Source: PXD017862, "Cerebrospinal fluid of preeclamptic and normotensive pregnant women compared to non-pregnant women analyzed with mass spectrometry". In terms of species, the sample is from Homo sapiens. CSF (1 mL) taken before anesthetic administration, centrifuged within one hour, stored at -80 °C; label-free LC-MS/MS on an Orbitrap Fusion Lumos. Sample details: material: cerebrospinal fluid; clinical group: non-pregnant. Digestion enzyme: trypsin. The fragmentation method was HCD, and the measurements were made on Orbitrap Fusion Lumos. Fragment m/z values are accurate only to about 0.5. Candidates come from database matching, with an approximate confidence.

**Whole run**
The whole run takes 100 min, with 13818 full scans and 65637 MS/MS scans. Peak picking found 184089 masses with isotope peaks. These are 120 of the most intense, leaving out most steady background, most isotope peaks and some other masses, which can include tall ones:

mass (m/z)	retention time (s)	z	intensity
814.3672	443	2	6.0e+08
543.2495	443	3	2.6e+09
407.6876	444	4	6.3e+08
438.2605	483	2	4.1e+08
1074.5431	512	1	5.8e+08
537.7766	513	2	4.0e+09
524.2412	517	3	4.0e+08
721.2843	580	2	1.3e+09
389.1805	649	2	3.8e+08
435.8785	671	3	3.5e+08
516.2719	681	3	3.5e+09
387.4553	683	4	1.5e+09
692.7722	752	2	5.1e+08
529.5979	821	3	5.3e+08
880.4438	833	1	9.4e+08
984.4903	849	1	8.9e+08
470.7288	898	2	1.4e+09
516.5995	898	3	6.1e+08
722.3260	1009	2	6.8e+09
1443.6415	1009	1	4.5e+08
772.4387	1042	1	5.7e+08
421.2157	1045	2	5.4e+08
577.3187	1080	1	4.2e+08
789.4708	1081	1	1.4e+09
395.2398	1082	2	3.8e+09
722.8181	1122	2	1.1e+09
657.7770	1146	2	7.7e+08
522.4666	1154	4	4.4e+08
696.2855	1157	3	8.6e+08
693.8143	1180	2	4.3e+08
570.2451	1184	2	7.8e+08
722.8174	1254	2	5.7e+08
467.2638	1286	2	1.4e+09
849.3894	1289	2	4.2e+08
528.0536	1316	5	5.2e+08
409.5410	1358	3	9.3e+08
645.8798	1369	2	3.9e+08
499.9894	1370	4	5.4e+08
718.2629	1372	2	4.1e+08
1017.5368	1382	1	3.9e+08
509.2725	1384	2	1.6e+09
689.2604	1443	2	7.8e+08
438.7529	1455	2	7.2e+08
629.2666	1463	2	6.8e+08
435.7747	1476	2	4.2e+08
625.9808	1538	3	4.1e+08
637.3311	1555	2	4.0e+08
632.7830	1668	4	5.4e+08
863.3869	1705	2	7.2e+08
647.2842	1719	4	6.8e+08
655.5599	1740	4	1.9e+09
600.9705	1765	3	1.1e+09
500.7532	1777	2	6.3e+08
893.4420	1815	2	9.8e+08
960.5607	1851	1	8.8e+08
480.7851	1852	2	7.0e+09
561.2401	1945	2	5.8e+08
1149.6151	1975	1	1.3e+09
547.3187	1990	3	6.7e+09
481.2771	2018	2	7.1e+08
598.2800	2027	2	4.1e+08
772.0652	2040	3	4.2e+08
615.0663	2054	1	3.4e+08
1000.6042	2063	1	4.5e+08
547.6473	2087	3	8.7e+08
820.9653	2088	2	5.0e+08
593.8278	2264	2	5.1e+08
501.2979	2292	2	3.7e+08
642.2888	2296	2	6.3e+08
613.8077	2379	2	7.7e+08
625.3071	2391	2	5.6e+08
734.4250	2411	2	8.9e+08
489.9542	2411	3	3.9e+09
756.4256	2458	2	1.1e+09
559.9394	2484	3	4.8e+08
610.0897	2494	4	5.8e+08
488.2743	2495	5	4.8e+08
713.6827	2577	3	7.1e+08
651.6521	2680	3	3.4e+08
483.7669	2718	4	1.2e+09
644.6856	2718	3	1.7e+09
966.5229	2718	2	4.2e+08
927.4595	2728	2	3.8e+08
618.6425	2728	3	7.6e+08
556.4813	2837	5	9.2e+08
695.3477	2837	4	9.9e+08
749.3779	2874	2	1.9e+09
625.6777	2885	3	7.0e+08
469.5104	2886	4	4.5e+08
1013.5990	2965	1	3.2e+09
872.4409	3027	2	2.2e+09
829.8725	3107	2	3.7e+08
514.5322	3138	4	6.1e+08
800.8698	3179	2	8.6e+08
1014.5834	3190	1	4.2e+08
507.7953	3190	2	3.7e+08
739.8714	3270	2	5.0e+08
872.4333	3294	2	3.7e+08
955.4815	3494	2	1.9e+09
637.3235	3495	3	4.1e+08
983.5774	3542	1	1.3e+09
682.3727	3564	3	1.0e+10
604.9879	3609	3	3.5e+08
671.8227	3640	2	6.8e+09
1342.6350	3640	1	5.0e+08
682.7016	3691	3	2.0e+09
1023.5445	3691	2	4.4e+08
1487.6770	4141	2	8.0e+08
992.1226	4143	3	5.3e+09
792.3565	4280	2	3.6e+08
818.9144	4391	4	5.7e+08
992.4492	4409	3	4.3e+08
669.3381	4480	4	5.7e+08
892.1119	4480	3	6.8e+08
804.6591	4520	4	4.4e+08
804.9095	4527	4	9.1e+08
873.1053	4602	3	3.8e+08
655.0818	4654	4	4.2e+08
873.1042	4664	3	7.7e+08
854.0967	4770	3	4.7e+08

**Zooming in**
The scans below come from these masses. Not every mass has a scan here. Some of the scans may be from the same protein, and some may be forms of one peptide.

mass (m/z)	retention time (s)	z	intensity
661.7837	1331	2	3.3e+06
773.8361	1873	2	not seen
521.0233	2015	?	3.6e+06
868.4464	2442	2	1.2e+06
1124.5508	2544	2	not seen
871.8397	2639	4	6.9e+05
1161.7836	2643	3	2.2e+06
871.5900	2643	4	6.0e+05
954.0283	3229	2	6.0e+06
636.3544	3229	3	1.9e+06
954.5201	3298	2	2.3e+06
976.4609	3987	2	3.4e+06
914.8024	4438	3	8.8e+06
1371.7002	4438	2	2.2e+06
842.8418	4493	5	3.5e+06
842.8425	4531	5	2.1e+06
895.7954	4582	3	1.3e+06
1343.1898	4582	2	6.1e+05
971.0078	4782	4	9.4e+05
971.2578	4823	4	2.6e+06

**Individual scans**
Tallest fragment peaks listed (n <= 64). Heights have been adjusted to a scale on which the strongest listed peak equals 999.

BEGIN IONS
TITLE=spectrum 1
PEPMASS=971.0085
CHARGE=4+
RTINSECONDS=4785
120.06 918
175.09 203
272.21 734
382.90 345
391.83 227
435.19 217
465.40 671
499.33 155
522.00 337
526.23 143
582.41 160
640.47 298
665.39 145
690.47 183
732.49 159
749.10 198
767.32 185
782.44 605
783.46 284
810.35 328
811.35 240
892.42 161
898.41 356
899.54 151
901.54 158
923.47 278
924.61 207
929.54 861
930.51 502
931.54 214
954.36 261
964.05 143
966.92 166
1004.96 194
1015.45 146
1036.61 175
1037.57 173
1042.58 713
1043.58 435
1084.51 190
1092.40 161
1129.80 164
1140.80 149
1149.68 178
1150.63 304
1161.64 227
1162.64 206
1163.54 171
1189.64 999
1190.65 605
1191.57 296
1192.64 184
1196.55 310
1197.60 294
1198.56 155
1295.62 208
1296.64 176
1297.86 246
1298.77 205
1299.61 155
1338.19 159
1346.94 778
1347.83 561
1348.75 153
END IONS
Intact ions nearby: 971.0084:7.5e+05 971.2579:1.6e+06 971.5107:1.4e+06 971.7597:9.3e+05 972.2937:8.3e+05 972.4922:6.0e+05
Fragment assignments: 175.09 y(1) | 272.21 y(2) | 435.19 y(3) | 582.41 y(4) | 810.35 y(6) | 923.47 y(7) | 1036.61 y(8) | 1196.55 y(9) | 1295.62 y(10) | 1084.51 y(19)++ | 1346.94 y(24)++ | 898.41 y(24)+++ | 499.33 b(5) | 782.44 b(8) | 391.83 b(8)++ | 929.54 b(9) | 465.40 b(9)++ | 522.00 b(10)++ | 1189.64 b(11) | 1149.68 b(32)+++ | 665.39 b(7)-H2O | 901.54 a(9) | 1161.64 a(11) | 1042.58 b(10) or b(19)++ | 120.06 immonium F | 783.46 b(8) 13C | 924.61 y(7) 13C | 930.51 b(9) 13C | 1190.65 b(11) 13C | 1197.60 y(9) 13C | 1296.64 y(10) 13C
ID: RTVAAPSVFIFPPSDEQLKSGTASVVC(cam)LLNNFYPR, 0.99
Protein: Immunoglobulin kappa constant (IGKC, P01834)

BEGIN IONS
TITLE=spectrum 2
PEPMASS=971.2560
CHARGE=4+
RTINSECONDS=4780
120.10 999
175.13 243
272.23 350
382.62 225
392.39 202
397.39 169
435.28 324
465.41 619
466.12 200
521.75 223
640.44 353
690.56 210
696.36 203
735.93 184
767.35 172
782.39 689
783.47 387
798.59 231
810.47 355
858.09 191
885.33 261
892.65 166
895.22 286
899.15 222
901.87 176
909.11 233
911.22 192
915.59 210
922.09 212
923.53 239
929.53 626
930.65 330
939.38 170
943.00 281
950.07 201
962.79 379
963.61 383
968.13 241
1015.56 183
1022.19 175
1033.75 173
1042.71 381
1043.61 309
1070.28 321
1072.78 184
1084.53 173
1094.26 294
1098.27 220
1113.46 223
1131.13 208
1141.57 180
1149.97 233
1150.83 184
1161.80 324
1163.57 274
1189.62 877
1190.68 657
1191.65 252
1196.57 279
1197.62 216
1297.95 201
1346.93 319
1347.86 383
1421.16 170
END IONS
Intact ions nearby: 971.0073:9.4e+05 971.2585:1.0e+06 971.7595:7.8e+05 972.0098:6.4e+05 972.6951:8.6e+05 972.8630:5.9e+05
Fragment assignments: 175.13 y(1) | 272.23 y(2) | 435.28 y(3) | 696.36 y(5) | 810.47 y(6) | 923.53 y(7) | 1196.57 y(9) | 963.61 y(17)++ | 1084.53 y(19)++ | 1346.93 y(24)++ | 782.39 b(8) | 929.53 b(9) | 465.41 b(9)++ | 521.75 b(10)++ | 1189.62 b(11) | 735.93 b(14)++ | 858.09 b(16)++ | 922.09 b(17)++ | 1149.97 b(32)+++ | 1033.75 b(19)-H2O++ | 1042.71 b(19)++ or b(10) | 120.10 immonium F | 783.47 b(8) 13C | 930.65 b(9) 13C | 1190.68 b(11) 13C | 1197.62 y(9) 13C
ID: RTVAAPSVFIFPPSDEQLKSGTASVVC(cam)LLNNFYPR selected as M+1, 0.85
Protein: Immunoglobulin kappa constant (IGKC, P01834)

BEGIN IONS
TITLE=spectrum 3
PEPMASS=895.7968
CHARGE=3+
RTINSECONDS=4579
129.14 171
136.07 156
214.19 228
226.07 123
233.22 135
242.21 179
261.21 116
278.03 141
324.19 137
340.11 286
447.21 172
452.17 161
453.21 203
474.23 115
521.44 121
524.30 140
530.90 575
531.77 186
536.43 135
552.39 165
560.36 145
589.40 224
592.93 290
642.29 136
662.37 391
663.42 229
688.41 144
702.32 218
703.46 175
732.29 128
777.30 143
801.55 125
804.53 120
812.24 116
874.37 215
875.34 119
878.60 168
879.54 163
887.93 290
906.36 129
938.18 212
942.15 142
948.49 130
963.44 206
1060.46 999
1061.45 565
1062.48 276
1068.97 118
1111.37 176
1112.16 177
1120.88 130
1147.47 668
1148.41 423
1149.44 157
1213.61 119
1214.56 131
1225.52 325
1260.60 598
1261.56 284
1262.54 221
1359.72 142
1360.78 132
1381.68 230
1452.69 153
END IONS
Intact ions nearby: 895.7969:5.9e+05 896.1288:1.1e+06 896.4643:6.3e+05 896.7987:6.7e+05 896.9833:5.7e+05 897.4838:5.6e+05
Fragment assignments: 278.03 y(2) | 662.37 y(6) | 777.30 y(7) | 906.36 y(8) | 963.44 y(9) | 1060.46 y(10) | 530.90 y(10)++ | 1147.47 y(11) | 1260.60 y(12) | 1359.72 y(13) | 942.15 y(18)++ | 589.40 b(5) | 702.32 b(6) | 874.37 b(8) | 1213.61 b(11) | 1214.56 y(22)-H2O++ | 804.53 b(15)-H2O++ | 136.07 immonium Y | 875.34 b(8) 13C | 1061.45 y(10) 13C | 1148.41 y(11) 13C | 1261.56 y(12) 13C | 1360.78 y(13) 13C
ID: AAPYWITAPQNLVLSPGEDGTLICR, 0.99
Protein: Neuronal cell adhesion molecule (NRCAM, Q92823)

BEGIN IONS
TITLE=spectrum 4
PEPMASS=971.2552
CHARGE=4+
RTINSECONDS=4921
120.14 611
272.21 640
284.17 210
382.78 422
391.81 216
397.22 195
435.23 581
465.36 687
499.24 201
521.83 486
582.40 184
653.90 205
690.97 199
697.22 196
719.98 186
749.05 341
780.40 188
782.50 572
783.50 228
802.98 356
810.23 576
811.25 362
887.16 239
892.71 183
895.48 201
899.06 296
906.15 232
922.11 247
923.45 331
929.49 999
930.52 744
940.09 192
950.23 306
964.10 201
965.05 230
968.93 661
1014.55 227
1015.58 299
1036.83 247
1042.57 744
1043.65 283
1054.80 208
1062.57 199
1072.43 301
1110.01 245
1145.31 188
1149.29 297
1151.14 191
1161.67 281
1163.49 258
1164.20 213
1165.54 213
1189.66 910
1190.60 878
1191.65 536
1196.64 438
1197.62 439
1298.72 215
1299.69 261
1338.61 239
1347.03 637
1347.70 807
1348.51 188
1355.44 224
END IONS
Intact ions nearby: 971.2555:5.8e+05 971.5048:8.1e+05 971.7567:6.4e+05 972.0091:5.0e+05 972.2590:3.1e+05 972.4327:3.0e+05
Compared with scan 1, this peptide measures about 0.99 Da heavier. Recurring here: scan 1's b(11), y(2), y(3), y(4), y(6), y(7), y(9) and y(24)++.
Fragment assignments: 272.21 y(2) | 435.23 y(3) | 582.40 y(4) | 810.23 y(6) | 923.45 y(7) | 1196.64 y(9) | 1149.29 y(20)++ | 1298.72 y(23)++ | 1347.03 y(24)++ | 499.24 b(5) | 782.50 b(8) | 391.81 b(8)++ | 929.49 b(9) | 465.36 b(9)++ | 1042.57 b(10) | 521.83 b(10)++ | 1189.66 b(11) | 1165.54 b(22)++ | 1014.55 a(10) | 1161.67 a(11) | 1338.61 y(24)-NH3++ or y(24)-H2O++ | 120.14 immonium F | 783.50 b(8) 13C | 811.25 y(6) 13C | 930.52 b(9) 13C | 1043.65 b(10) 13C
ID: RTVAAPSVFIFPPSDEQ(deam)LKSGTASVVC(cam)LLNNFYPR, 0.50; else RTVAAPSVFIFPPSDEQLKSGTASVVC(cam)LLNN(deam)FYPR, 0.15; else RTVAAPSVFIFPPSDEQLKSGTASVVC(cam)LLNNFYPR selected as M+1, 0.10
Protein: Immunoglobulin kappa constant (IGKC, P01834), if the peptide is right

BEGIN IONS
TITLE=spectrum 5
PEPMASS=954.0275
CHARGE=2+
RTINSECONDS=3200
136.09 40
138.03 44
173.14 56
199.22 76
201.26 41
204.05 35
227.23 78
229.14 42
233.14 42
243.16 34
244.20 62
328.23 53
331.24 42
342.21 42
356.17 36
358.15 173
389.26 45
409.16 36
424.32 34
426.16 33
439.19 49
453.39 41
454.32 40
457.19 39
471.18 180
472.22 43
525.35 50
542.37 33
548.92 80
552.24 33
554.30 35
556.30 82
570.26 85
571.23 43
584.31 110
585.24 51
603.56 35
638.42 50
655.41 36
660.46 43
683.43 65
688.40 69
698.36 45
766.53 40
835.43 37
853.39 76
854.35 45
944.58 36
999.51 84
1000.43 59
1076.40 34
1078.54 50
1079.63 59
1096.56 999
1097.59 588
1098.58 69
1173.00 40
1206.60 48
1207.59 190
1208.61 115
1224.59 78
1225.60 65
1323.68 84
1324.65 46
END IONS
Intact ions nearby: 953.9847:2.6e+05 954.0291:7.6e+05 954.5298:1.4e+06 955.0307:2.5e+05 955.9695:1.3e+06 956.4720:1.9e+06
Fragment assignments: 244.20 y(2) | 331.24 y(3) | 688.40 y(6) | 999.51 y(9) | 1096.56 y(10) | 548.92 y(10)++ | 1224.59 y(11) | 1323.68 y(12) | 227.23 b(2) | 356.17 b(3) | 471.18 b(4) | 584.31 b(5) | 683.43 b(6) | 570.26 y(5)-NH3 | 1079.63 y(10)-NH3 | 1206.60 y(11)-H2O | 1207.59 y(11)-NH3 | 199.22 a(2) | 328.23 a(3) | 556.30 a(5) | 655.41 a(6) | 472.22 b(4) 13C | 585.24 b(5) 13C | 1000.43 y(9) 13C | 1097.59 y(10) 13C | 1208.61 y(11)-NH3 13C | 1225.60 y(11) 13C | 1324.65 y(12) 13C
ID: LLEDLVQPPTITQQSPK, 0.99
Protein: Neuronal cell adhesion molecule (NRCAM, Q92823)

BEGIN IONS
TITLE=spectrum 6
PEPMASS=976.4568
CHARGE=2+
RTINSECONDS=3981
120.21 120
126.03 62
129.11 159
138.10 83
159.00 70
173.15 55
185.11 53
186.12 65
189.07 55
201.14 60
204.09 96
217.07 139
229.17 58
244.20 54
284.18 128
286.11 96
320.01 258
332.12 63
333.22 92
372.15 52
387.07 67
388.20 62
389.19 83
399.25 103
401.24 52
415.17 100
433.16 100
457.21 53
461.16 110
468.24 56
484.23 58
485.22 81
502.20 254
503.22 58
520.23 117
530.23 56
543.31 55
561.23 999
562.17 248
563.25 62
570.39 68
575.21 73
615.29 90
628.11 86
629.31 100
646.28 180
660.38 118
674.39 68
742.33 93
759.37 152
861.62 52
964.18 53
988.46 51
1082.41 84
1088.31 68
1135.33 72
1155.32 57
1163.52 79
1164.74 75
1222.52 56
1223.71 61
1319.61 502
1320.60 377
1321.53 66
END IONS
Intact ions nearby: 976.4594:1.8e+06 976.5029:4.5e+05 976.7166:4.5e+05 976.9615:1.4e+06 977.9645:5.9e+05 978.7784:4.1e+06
Fragment assignments: 333.22 y(3) | 561.23 y(5) | 674.39 y(6) | 988.46 y(9) | 1222.52 y(11) | 1319.61 y(12) | 660.38 y(12)++ | 217.07 b(2) | 320.01 b(3) | 433.16 b(4) | 520.23 b(5) | 129.11 y(1)-H2O | 543.31 y(5)-H2O | 415.17 b(4)-H2O | 502.20 b(5)-H2O | 615.29 b(6)-H2O | 189.07 a(2) | 120.21 immonium F | 503.22 b(5)-H2O 13C | 562.17 y(5) 13C | 1320.60 y(12) 13C
ID: TDCLSLPSFENAIPMGEK, 0.98
Protein: Complement factor H (CFH, P08603)

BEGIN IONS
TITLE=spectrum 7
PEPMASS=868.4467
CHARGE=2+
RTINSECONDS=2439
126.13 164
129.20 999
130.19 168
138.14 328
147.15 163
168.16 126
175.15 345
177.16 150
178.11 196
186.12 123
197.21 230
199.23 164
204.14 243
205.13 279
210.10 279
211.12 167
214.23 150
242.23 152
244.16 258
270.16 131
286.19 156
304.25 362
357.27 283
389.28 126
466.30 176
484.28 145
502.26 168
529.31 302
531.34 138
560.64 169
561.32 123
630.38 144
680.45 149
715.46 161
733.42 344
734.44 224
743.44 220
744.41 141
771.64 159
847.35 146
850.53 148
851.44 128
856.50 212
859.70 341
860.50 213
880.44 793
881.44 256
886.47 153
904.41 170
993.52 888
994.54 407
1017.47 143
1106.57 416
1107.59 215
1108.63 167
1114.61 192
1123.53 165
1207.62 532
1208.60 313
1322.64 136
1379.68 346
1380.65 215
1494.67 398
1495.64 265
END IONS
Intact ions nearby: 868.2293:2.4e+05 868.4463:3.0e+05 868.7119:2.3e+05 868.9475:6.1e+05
Fragment assignments: 175.15 y(1) | 304.25 y(2) | 531.34 y(4) | 733.42 y(6) | 880.44 y(7) | 993.52 y(8) | 1106.57 y(9) | 1207.62 y(10) | 1322.64 y(11) | 1379.68 y(12) | 1494.67 y(13) | 242.23 b(2) | 357.27 b(3) | 529.31 b(5) | 630.38 b(6) | 743.44 b(7) | 856.50 b(8) | 502.26 b(9)++ | 286.19 y(2)-H2O | 214.23 a(2) | 715.46 a(7) or y(6)-H2O | 859.70 precursor-H2O++ | 881.44 y(7) 13C | 994.54 y(8) 13C | 1107.59 y(9) 13C | 1208.60 y(10) 13C | 1380.65 y(12) 13C | 1495.64 y(13) 13C
ID: KIDGDTIIFSN(deam)VQER, 0.60; else KIDGDTIIFSNVQ(deam)ER, 0.35
Protein: Neuronal cell adhesion molecule (NRCAM, Q92823)

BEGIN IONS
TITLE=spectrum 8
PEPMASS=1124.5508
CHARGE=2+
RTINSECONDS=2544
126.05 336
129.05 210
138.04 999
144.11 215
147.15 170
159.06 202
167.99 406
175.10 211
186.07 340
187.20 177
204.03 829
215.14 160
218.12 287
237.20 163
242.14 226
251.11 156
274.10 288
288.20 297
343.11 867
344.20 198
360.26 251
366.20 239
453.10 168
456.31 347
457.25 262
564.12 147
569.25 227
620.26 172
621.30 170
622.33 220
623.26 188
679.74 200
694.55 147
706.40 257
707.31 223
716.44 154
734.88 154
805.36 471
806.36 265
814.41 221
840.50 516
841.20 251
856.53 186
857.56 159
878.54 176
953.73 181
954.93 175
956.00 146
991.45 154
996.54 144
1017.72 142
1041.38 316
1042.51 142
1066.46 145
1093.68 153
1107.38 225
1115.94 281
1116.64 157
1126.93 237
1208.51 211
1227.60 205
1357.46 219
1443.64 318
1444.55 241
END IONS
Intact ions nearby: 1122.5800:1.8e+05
Fragment assignments: 147.15 y(1) | 218.12 y(2) | 620.26 y(5) | 1041.38 y(9) | 1227.60 y(11) | 1443.64 y(13) | 840.50 y(15)++ | 1017.72 y(18)++ | 215.14 b(2) | 343.11 b(3) | 456.31 b(4) | 569.25 b(5) | 706.40 b(6) | 805.36 b(7) | 129.05 y(1)-H2O | 806.36 b(7) 13C | 1042.51 y(9) 13C | 1444.55 y(13) 13C
ID: TLQIIHVSEADSGNYQ(deam)C(cam)IAK, 0.95
Protein: Neuronal cell adhesion molecule (NRCAM, Q92823)

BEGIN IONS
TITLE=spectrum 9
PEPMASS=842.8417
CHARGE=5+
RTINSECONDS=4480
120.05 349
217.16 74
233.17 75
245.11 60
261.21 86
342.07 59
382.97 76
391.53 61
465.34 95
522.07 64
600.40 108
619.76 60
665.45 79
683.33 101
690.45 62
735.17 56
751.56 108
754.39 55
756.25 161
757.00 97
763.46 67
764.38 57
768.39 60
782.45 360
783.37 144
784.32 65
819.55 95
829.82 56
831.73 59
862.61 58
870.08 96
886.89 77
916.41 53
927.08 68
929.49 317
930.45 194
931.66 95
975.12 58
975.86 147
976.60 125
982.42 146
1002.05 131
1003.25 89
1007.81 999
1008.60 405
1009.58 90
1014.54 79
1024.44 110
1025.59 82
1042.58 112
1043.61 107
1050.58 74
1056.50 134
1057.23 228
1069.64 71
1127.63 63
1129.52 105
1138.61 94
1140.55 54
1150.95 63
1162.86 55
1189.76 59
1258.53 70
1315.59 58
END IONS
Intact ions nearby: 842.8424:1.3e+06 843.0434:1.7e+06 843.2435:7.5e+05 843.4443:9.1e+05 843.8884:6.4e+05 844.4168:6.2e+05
Fragment assignments: 600.40 y(5) | 763.46 y(6) | 1024.44 y(8) | 1138.61 y(9) | 1127.63 y(20)++ | 1007.81 y(27)+++ | 683.33 b(7) | 342.07 b(7)++ | 782.45 b(8) | 929.49 b(9) | 465.34 b(9)++ | 1189.76 b(11) | 754.39 a(8) | 1014.54 a(10) | 1042.58 b(10) or b(19)++ | 1056.50 y(28)+++ or b(30)-H2O+++ | 120.05 immonium F | 783.37 b(8) 13C | 930.45 b(9) 13C
ID: RTVAAPSVFIFPPSDEQLKSGTASVVC(cam)LLNNFYPREAK selected as M+1, 0.80; else RTVAAPSVFIFPPSDEQ(deam)LKSGTASVVC(cam)LLNNFYPREAK, 0.05
Protein: Immunoglobulin kappa constant (IGKC, P01834)

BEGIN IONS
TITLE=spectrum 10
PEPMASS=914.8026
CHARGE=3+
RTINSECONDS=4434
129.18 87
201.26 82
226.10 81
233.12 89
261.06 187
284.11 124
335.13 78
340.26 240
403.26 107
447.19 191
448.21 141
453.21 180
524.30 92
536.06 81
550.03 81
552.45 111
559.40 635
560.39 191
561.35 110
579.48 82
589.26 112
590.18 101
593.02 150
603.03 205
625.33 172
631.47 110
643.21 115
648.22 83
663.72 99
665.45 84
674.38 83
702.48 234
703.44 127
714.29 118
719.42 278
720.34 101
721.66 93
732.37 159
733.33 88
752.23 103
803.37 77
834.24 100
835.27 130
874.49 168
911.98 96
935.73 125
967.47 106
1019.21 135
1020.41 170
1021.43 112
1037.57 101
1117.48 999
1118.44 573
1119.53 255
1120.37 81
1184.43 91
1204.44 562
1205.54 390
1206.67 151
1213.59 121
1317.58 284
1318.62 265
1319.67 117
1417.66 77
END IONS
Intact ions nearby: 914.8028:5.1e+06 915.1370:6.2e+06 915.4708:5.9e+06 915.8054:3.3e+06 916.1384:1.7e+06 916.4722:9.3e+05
Against scan 3, this peptide measures about 57.02 Da heavier. The peaks in common include that scan's b(5), b(6), b(8) and b(11). Moved by the same mass: scan 3's y(2) to 335.13, y(6) to 719.42, y(7) to 834.24, y(9) to 1020.41, y(10) to 1117.48.
Fragment assignments: 335.13 y(2) | 719.42 y(6) | 834.24 y(7) | 1020.41 y(9) | 1117.48 y(10) | 559.40 y(10)++ | 1204.44 y(11) | 603.03 y(11)++ | 1317.58 y(12) | 403.26 b(4) | 589.26 b(5) | 702.48 b(6) | 803.37 b(7) | 874.49 b(8) | 1213.59 b(11) | 663.72 b(12)++ | 674.38 a(6) | 703.44 b(6) 13C | 720.34 y(6) 13C | 1021.43 y(9) 13C | 1118.44 y(10) 13C | 1205.54 y(11) 13C | 1318.62 y(12) 13C
ID: AAPYWITAPQNLVLSPGEDGTLIC(cam)R, 0.99
Protein: Neuronal cell adhesion molecule (NRCAM, Q92823)

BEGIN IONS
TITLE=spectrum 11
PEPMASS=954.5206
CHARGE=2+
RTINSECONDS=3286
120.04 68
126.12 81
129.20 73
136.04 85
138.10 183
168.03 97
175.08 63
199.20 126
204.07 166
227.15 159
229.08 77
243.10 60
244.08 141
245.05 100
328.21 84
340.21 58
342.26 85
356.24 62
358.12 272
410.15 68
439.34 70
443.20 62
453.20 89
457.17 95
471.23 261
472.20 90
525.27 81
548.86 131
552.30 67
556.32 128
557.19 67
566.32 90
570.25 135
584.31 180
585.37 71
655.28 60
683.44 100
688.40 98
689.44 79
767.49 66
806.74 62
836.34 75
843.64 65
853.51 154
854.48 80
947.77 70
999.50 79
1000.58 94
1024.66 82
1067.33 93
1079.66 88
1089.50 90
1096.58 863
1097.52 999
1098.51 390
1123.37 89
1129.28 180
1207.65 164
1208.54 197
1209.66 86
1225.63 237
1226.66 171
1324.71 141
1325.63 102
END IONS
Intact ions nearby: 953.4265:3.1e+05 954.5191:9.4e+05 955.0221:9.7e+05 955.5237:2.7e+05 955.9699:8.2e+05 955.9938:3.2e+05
Fragment assignments: 244.08 y(2) | 1000.58 y(9) | 1097.52 y(10) | 1225.63 y(11) | 1324.71 y(12) | 227.15 b(2) | 356.24 b(3) | 471.23 b(4) | 584.31 b(5) | 683.44 b(6) | 129.20 y(1)-H2O | 570.25 y(5)-H2O | 1207.65 y(11)-H2O | 453.20 b(4)-H2O | 566.32 b(5)-H2O | 1089.50 b(10)-NH3 | 199.20 a(2) | 328.21 a(3) | 556.32 a(5) | 655.28 a(6) | 472.20 b(4) 13C | 585.37 b(5) 13C | 1098.51 y(10) 13C | 1226.66 y(11) 13C | 1325.63 y(12) 13C
ID: LLEDLVQPPTITQQ(deam)SPK, 0.40; else LLEDLVQ(deam)PPTITQQSPK, 0.30; else LLEDLVQPPTITQ(deam)QSPK, 0.20
Protein: Neuronal cell adhesion molecule (NRCAM, Q92823)

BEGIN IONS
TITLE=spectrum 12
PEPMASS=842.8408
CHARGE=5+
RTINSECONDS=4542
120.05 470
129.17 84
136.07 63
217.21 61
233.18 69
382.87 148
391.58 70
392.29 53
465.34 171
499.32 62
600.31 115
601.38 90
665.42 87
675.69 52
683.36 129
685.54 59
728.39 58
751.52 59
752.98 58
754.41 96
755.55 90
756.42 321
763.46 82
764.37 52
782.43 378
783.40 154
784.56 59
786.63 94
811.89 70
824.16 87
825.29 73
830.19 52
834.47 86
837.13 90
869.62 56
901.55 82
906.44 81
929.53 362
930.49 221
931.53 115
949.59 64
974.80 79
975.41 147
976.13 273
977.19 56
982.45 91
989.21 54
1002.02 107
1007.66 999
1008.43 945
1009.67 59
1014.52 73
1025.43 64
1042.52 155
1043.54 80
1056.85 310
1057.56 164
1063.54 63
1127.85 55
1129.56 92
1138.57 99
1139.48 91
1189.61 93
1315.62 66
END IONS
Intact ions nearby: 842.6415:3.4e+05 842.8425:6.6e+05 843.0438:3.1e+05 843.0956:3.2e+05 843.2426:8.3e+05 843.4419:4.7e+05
Fragment assignments: 600.31 y(5) | 763.46 y(6) | 1138.57 y(9) | 1063.54 y(19)++ | 1127.85 y(20)++ | 975.41 y(26)+++ | 1007.66 y(27)+++ | 1056.85 y(28)+++ | 499.32 b(5) | 683.36 b(7) | 782.43 b(8) | 929.53 b(9) | 465.34 b(9)++ | 1189.61 b(11) | 665.42 b(7)-H2O | 754.41 a(8) | 901.55 a(9) | 129.17 a(1) or y(1)-H2O | 1042.52 b(10) or b(19)++ | 120.05 immonium F | 136.07 immonium Y | 783.40 b(8) 13C | 930.49 b(9) 13C
ID: RTVAAPSVFIFPPSDEQLKSGTASVVC(cam)LLNNFYPREAK selected as M+1, 0.45; else RTVAAPSVFIFPPSDEQ(deam)LKSGTASVVC(cam)LLNNFYPREAK, 0.15; else RTVAAPSVFIFPPSDEQLKSGTASVVC(cam)LLNN(deam)FYPREAK, 0.10
Protein: Immunoglobulin kappa constant (IGKC, P01834), if the peptide is right

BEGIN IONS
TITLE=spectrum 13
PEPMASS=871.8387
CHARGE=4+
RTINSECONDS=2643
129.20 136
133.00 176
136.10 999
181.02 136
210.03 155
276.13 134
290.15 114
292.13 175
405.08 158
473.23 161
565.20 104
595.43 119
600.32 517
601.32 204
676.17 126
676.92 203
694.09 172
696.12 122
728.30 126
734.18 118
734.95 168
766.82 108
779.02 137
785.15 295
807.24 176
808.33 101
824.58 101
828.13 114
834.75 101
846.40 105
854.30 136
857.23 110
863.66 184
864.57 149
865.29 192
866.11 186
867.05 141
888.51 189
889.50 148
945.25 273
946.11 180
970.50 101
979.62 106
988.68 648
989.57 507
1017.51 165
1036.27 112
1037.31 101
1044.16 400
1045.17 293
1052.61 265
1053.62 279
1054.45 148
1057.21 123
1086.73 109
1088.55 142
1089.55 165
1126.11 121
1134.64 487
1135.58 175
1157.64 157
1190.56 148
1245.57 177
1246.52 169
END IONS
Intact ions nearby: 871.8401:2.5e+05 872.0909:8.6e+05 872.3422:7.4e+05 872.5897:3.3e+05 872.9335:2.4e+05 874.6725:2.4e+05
Fragment assignments: 276.13 y(2) | 600.32 y(5) | 728.30 y(6) | 888.51 y(7) | 1017.51 y(8) | 1088.55 y(9) | 595.43 y(10)++ | 785.15 y(13)++ | 865.29 y(14)++ | 945.25 y(15)++ | 988.68 y(16)++ | 1052.61 y(17)++ | 290.15 b(2) | 565.20 b(4) | 694.09 b(5) | 807.24 b(6) | 676.17 b(5)-H2O | 1036.27 b(8)-H2O | 133.00 a(1) | 136.10 immonium Y | 601.32 y(5) 13C | 808.33 b(6) 13C
ID: C(cam)Q(deam)C(cam)DELC(cam)SYYQSC(cam)C(cam)TDYTAEC(cam)KPQVTR selected as M+1, 0.85; else C(cam)Q(deam)C(cam)DELC(cam)SYYQ(deam)SC(cam)C(cam)TDYTAEC(cam)KPQVTR, 0.05
Protein: Vitronectin (VTN, P04004)

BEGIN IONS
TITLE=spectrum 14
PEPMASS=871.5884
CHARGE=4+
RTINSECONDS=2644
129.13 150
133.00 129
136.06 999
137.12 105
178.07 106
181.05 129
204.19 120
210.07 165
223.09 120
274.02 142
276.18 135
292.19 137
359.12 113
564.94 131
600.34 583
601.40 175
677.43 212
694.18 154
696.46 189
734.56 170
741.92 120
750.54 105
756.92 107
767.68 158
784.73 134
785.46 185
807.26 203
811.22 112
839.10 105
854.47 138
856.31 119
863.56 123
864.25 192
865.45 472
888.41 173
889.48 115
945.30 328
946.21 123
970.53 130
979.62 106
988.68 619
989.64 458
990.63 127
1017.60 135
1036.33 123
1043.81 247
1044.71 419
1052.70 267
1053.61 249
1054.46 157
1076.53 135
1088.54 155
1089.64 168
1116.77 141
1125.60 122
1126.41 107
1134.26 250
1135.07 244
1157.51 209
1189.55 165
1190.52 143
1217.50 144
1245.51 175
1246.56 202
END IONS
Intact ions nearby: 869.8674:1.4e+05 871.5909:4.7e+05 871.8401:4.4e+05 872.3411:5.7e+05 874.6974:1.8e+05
Fragment assignments: 276.18 y(2) | 600.34 y(5) | 888.41 y(7) | 1017.60 y(8) | 1088.54 y(9) | 1189.55 y(10) | 734.56 y(12)++ | 784.73 y(13)++ | 945.30 y(15)++ | 988.68 y(16)++ | 1052.70 y(17)++ | 1134.26 y(18)++ | 564.94 b(4) | 694.18 b(5) | 807.26 b(6) | 1217.50 b(9) | 1036.33 b(8)-H2O | 133.00 a(1) | 136.06 immonium Y | 601.40 y(5) 13C | 889.48 y(7) 13C | 1190.52 y(10) 13C
ID: C(cam)Q(deam)C(cam)DELC(cam)SYYQSC(cam)C(cam)TDYTAEC(cam)KPQVTR, 0.95
Protein: Vitronectin (VTN, P04004)

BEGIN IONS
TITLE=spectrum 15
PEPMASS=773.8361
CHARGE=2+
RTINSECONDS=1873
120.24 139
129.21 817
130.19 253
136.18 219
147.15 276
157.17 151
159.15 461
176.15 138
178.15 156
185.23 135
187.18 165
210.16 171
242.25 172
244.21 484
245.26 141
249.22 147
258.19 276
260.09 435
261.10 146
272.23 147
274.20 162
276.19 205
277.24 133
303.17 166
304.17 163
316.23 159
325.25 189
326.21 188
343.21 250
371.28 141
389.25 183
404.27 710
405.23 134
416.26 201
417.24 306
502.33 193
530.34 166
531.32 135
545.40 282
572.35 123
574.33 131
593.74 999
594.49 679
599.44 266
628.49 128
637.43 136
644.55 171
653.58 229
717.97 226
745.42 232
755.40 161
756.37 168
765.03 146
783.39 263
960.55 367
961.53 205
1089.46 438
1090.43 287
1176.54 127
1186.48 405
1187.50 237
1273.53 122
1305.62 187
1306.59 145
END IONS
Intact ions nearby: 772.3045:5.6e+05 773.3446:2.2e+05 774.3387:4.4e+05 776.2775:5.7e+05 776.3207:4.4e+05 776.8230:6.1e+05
Fragment assignments: 147.15 y(1) | 404.27 y(3) | 574.33 y(5) | 1089.46 y(9) | 545.40 y(9)++ | 1186.48 y(10) | 593.74 y(10)++ | 1273.53 y(11) | 637.43 y(11)++ | 274.20 b(2) | 129.21 y(1)-H2O | 343.21 b(3)-H2O | 765.03 precursor-H2O++ | 405.23 y(3) 13C | 1090.43 y(9) 13C | 1187.50 y(10) 13C
ID: WSSPPQ(deam)C(cam)EGLPC(cam)K, 0.95
Protein: Complement factor H (CFH, P08603)

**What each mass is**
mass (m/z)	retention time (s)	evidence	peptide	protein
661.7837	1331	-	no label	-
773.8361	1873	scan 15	WSSPPQ(deam)C(cam)EGLPC(cam)K	CFH
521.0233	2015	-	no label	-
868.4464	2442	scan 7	KIDGDTIIFSN(deam)VQER (site uncertain)	NRCAM
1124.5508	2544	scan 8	TLQIIHVSEADSGNYQ(deam)C(cam)IAK	NRCAM
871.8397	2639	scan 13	C(cam)Q(deam)C(cam)DELC(cam)SYYQSC(cam)C(cam)TDYTAEC(cam)KPQVTR selected as M+1	VTN
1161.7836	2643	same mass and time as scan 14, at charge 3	C(cam)Q(deam)C(cam)DELC(cam)SYYQSC(cam)C(cam)TDYTAEC(cam)KPQVTR	VTN
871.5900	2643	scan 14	C(cam)Q(deam)C(cam)DELC(cam)SYYQSC(cam)C(cam)TDYTAEC(cam)KPQVTR	VTN
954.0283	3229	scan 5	LLEDLVQPPTITQQSPK	NRCAM
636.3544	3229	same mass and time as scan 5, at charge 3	LLEDLVQPPTITQQSPK	NRCAM
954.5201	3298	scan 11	LLEDLVQPPTITQQ(deam)SPK (site uncertain)	NRCAM
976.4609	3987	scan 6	TDCLSLPSFENAIPMGEK	CFH
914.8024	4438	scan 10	AAPYWITAPQNLVLSPGEDGTLIC(cam)R	NRCAM
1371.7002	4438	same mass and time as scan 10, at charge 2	AAPYWITAPQNLVLSPGEDGTLIC(cam)R	NRCAM
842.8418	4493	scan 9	RTVAAPSVFIFPPSDEQLKSGTASVVC(cam)LLNNFYPREAK selected as M+1 (modification uncertain)	IGKC
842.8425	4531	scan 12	RTVAAPSVFIFPPSDEQLKSGTASVVC(cam)LLNNFYPREAK selected as M+1 (only a guess)	IGKC, if the peptide is right
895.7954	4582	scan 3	AAPYWITAPQNLVLSPGEDGTLICR	NRCAM
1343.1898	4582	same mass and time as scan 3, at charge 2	AAPYWITAPQNLVLSPGEDGTLICR	NRCAM
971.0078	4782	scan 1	RTVAAPSVFIFPPSDEQLKSGTASVVC(cam)LLNNFYPR	IGKC
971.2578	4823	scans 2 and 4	RTVAAPSVFIFPPSDEQLKSGTASVVC(cam)LLNNFYPR selected as M+1	IGKC

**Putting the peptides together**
- Scans 1, 2 and 9: 2 peptides of Immunoglobulin kappa constant (IGKC, P01834). These scans cover residues 1-38 of its 107 residues. Scans 4 and 12 may belong here too.
- Scans 3, 5, 7, 8, 10 and 11: 4 peptides of Neuronal cell adhesion molecule (NRCAM, Q92823). These scans cover residues 38-54, 324-343, 359-383 and 411-425 of its 1304 residues.
- Scans 6 and 15: 2 peptides of Complement factor H (CFH, P08603). These scans cover residues 920-932 and 987-1004 of its 1231 residues.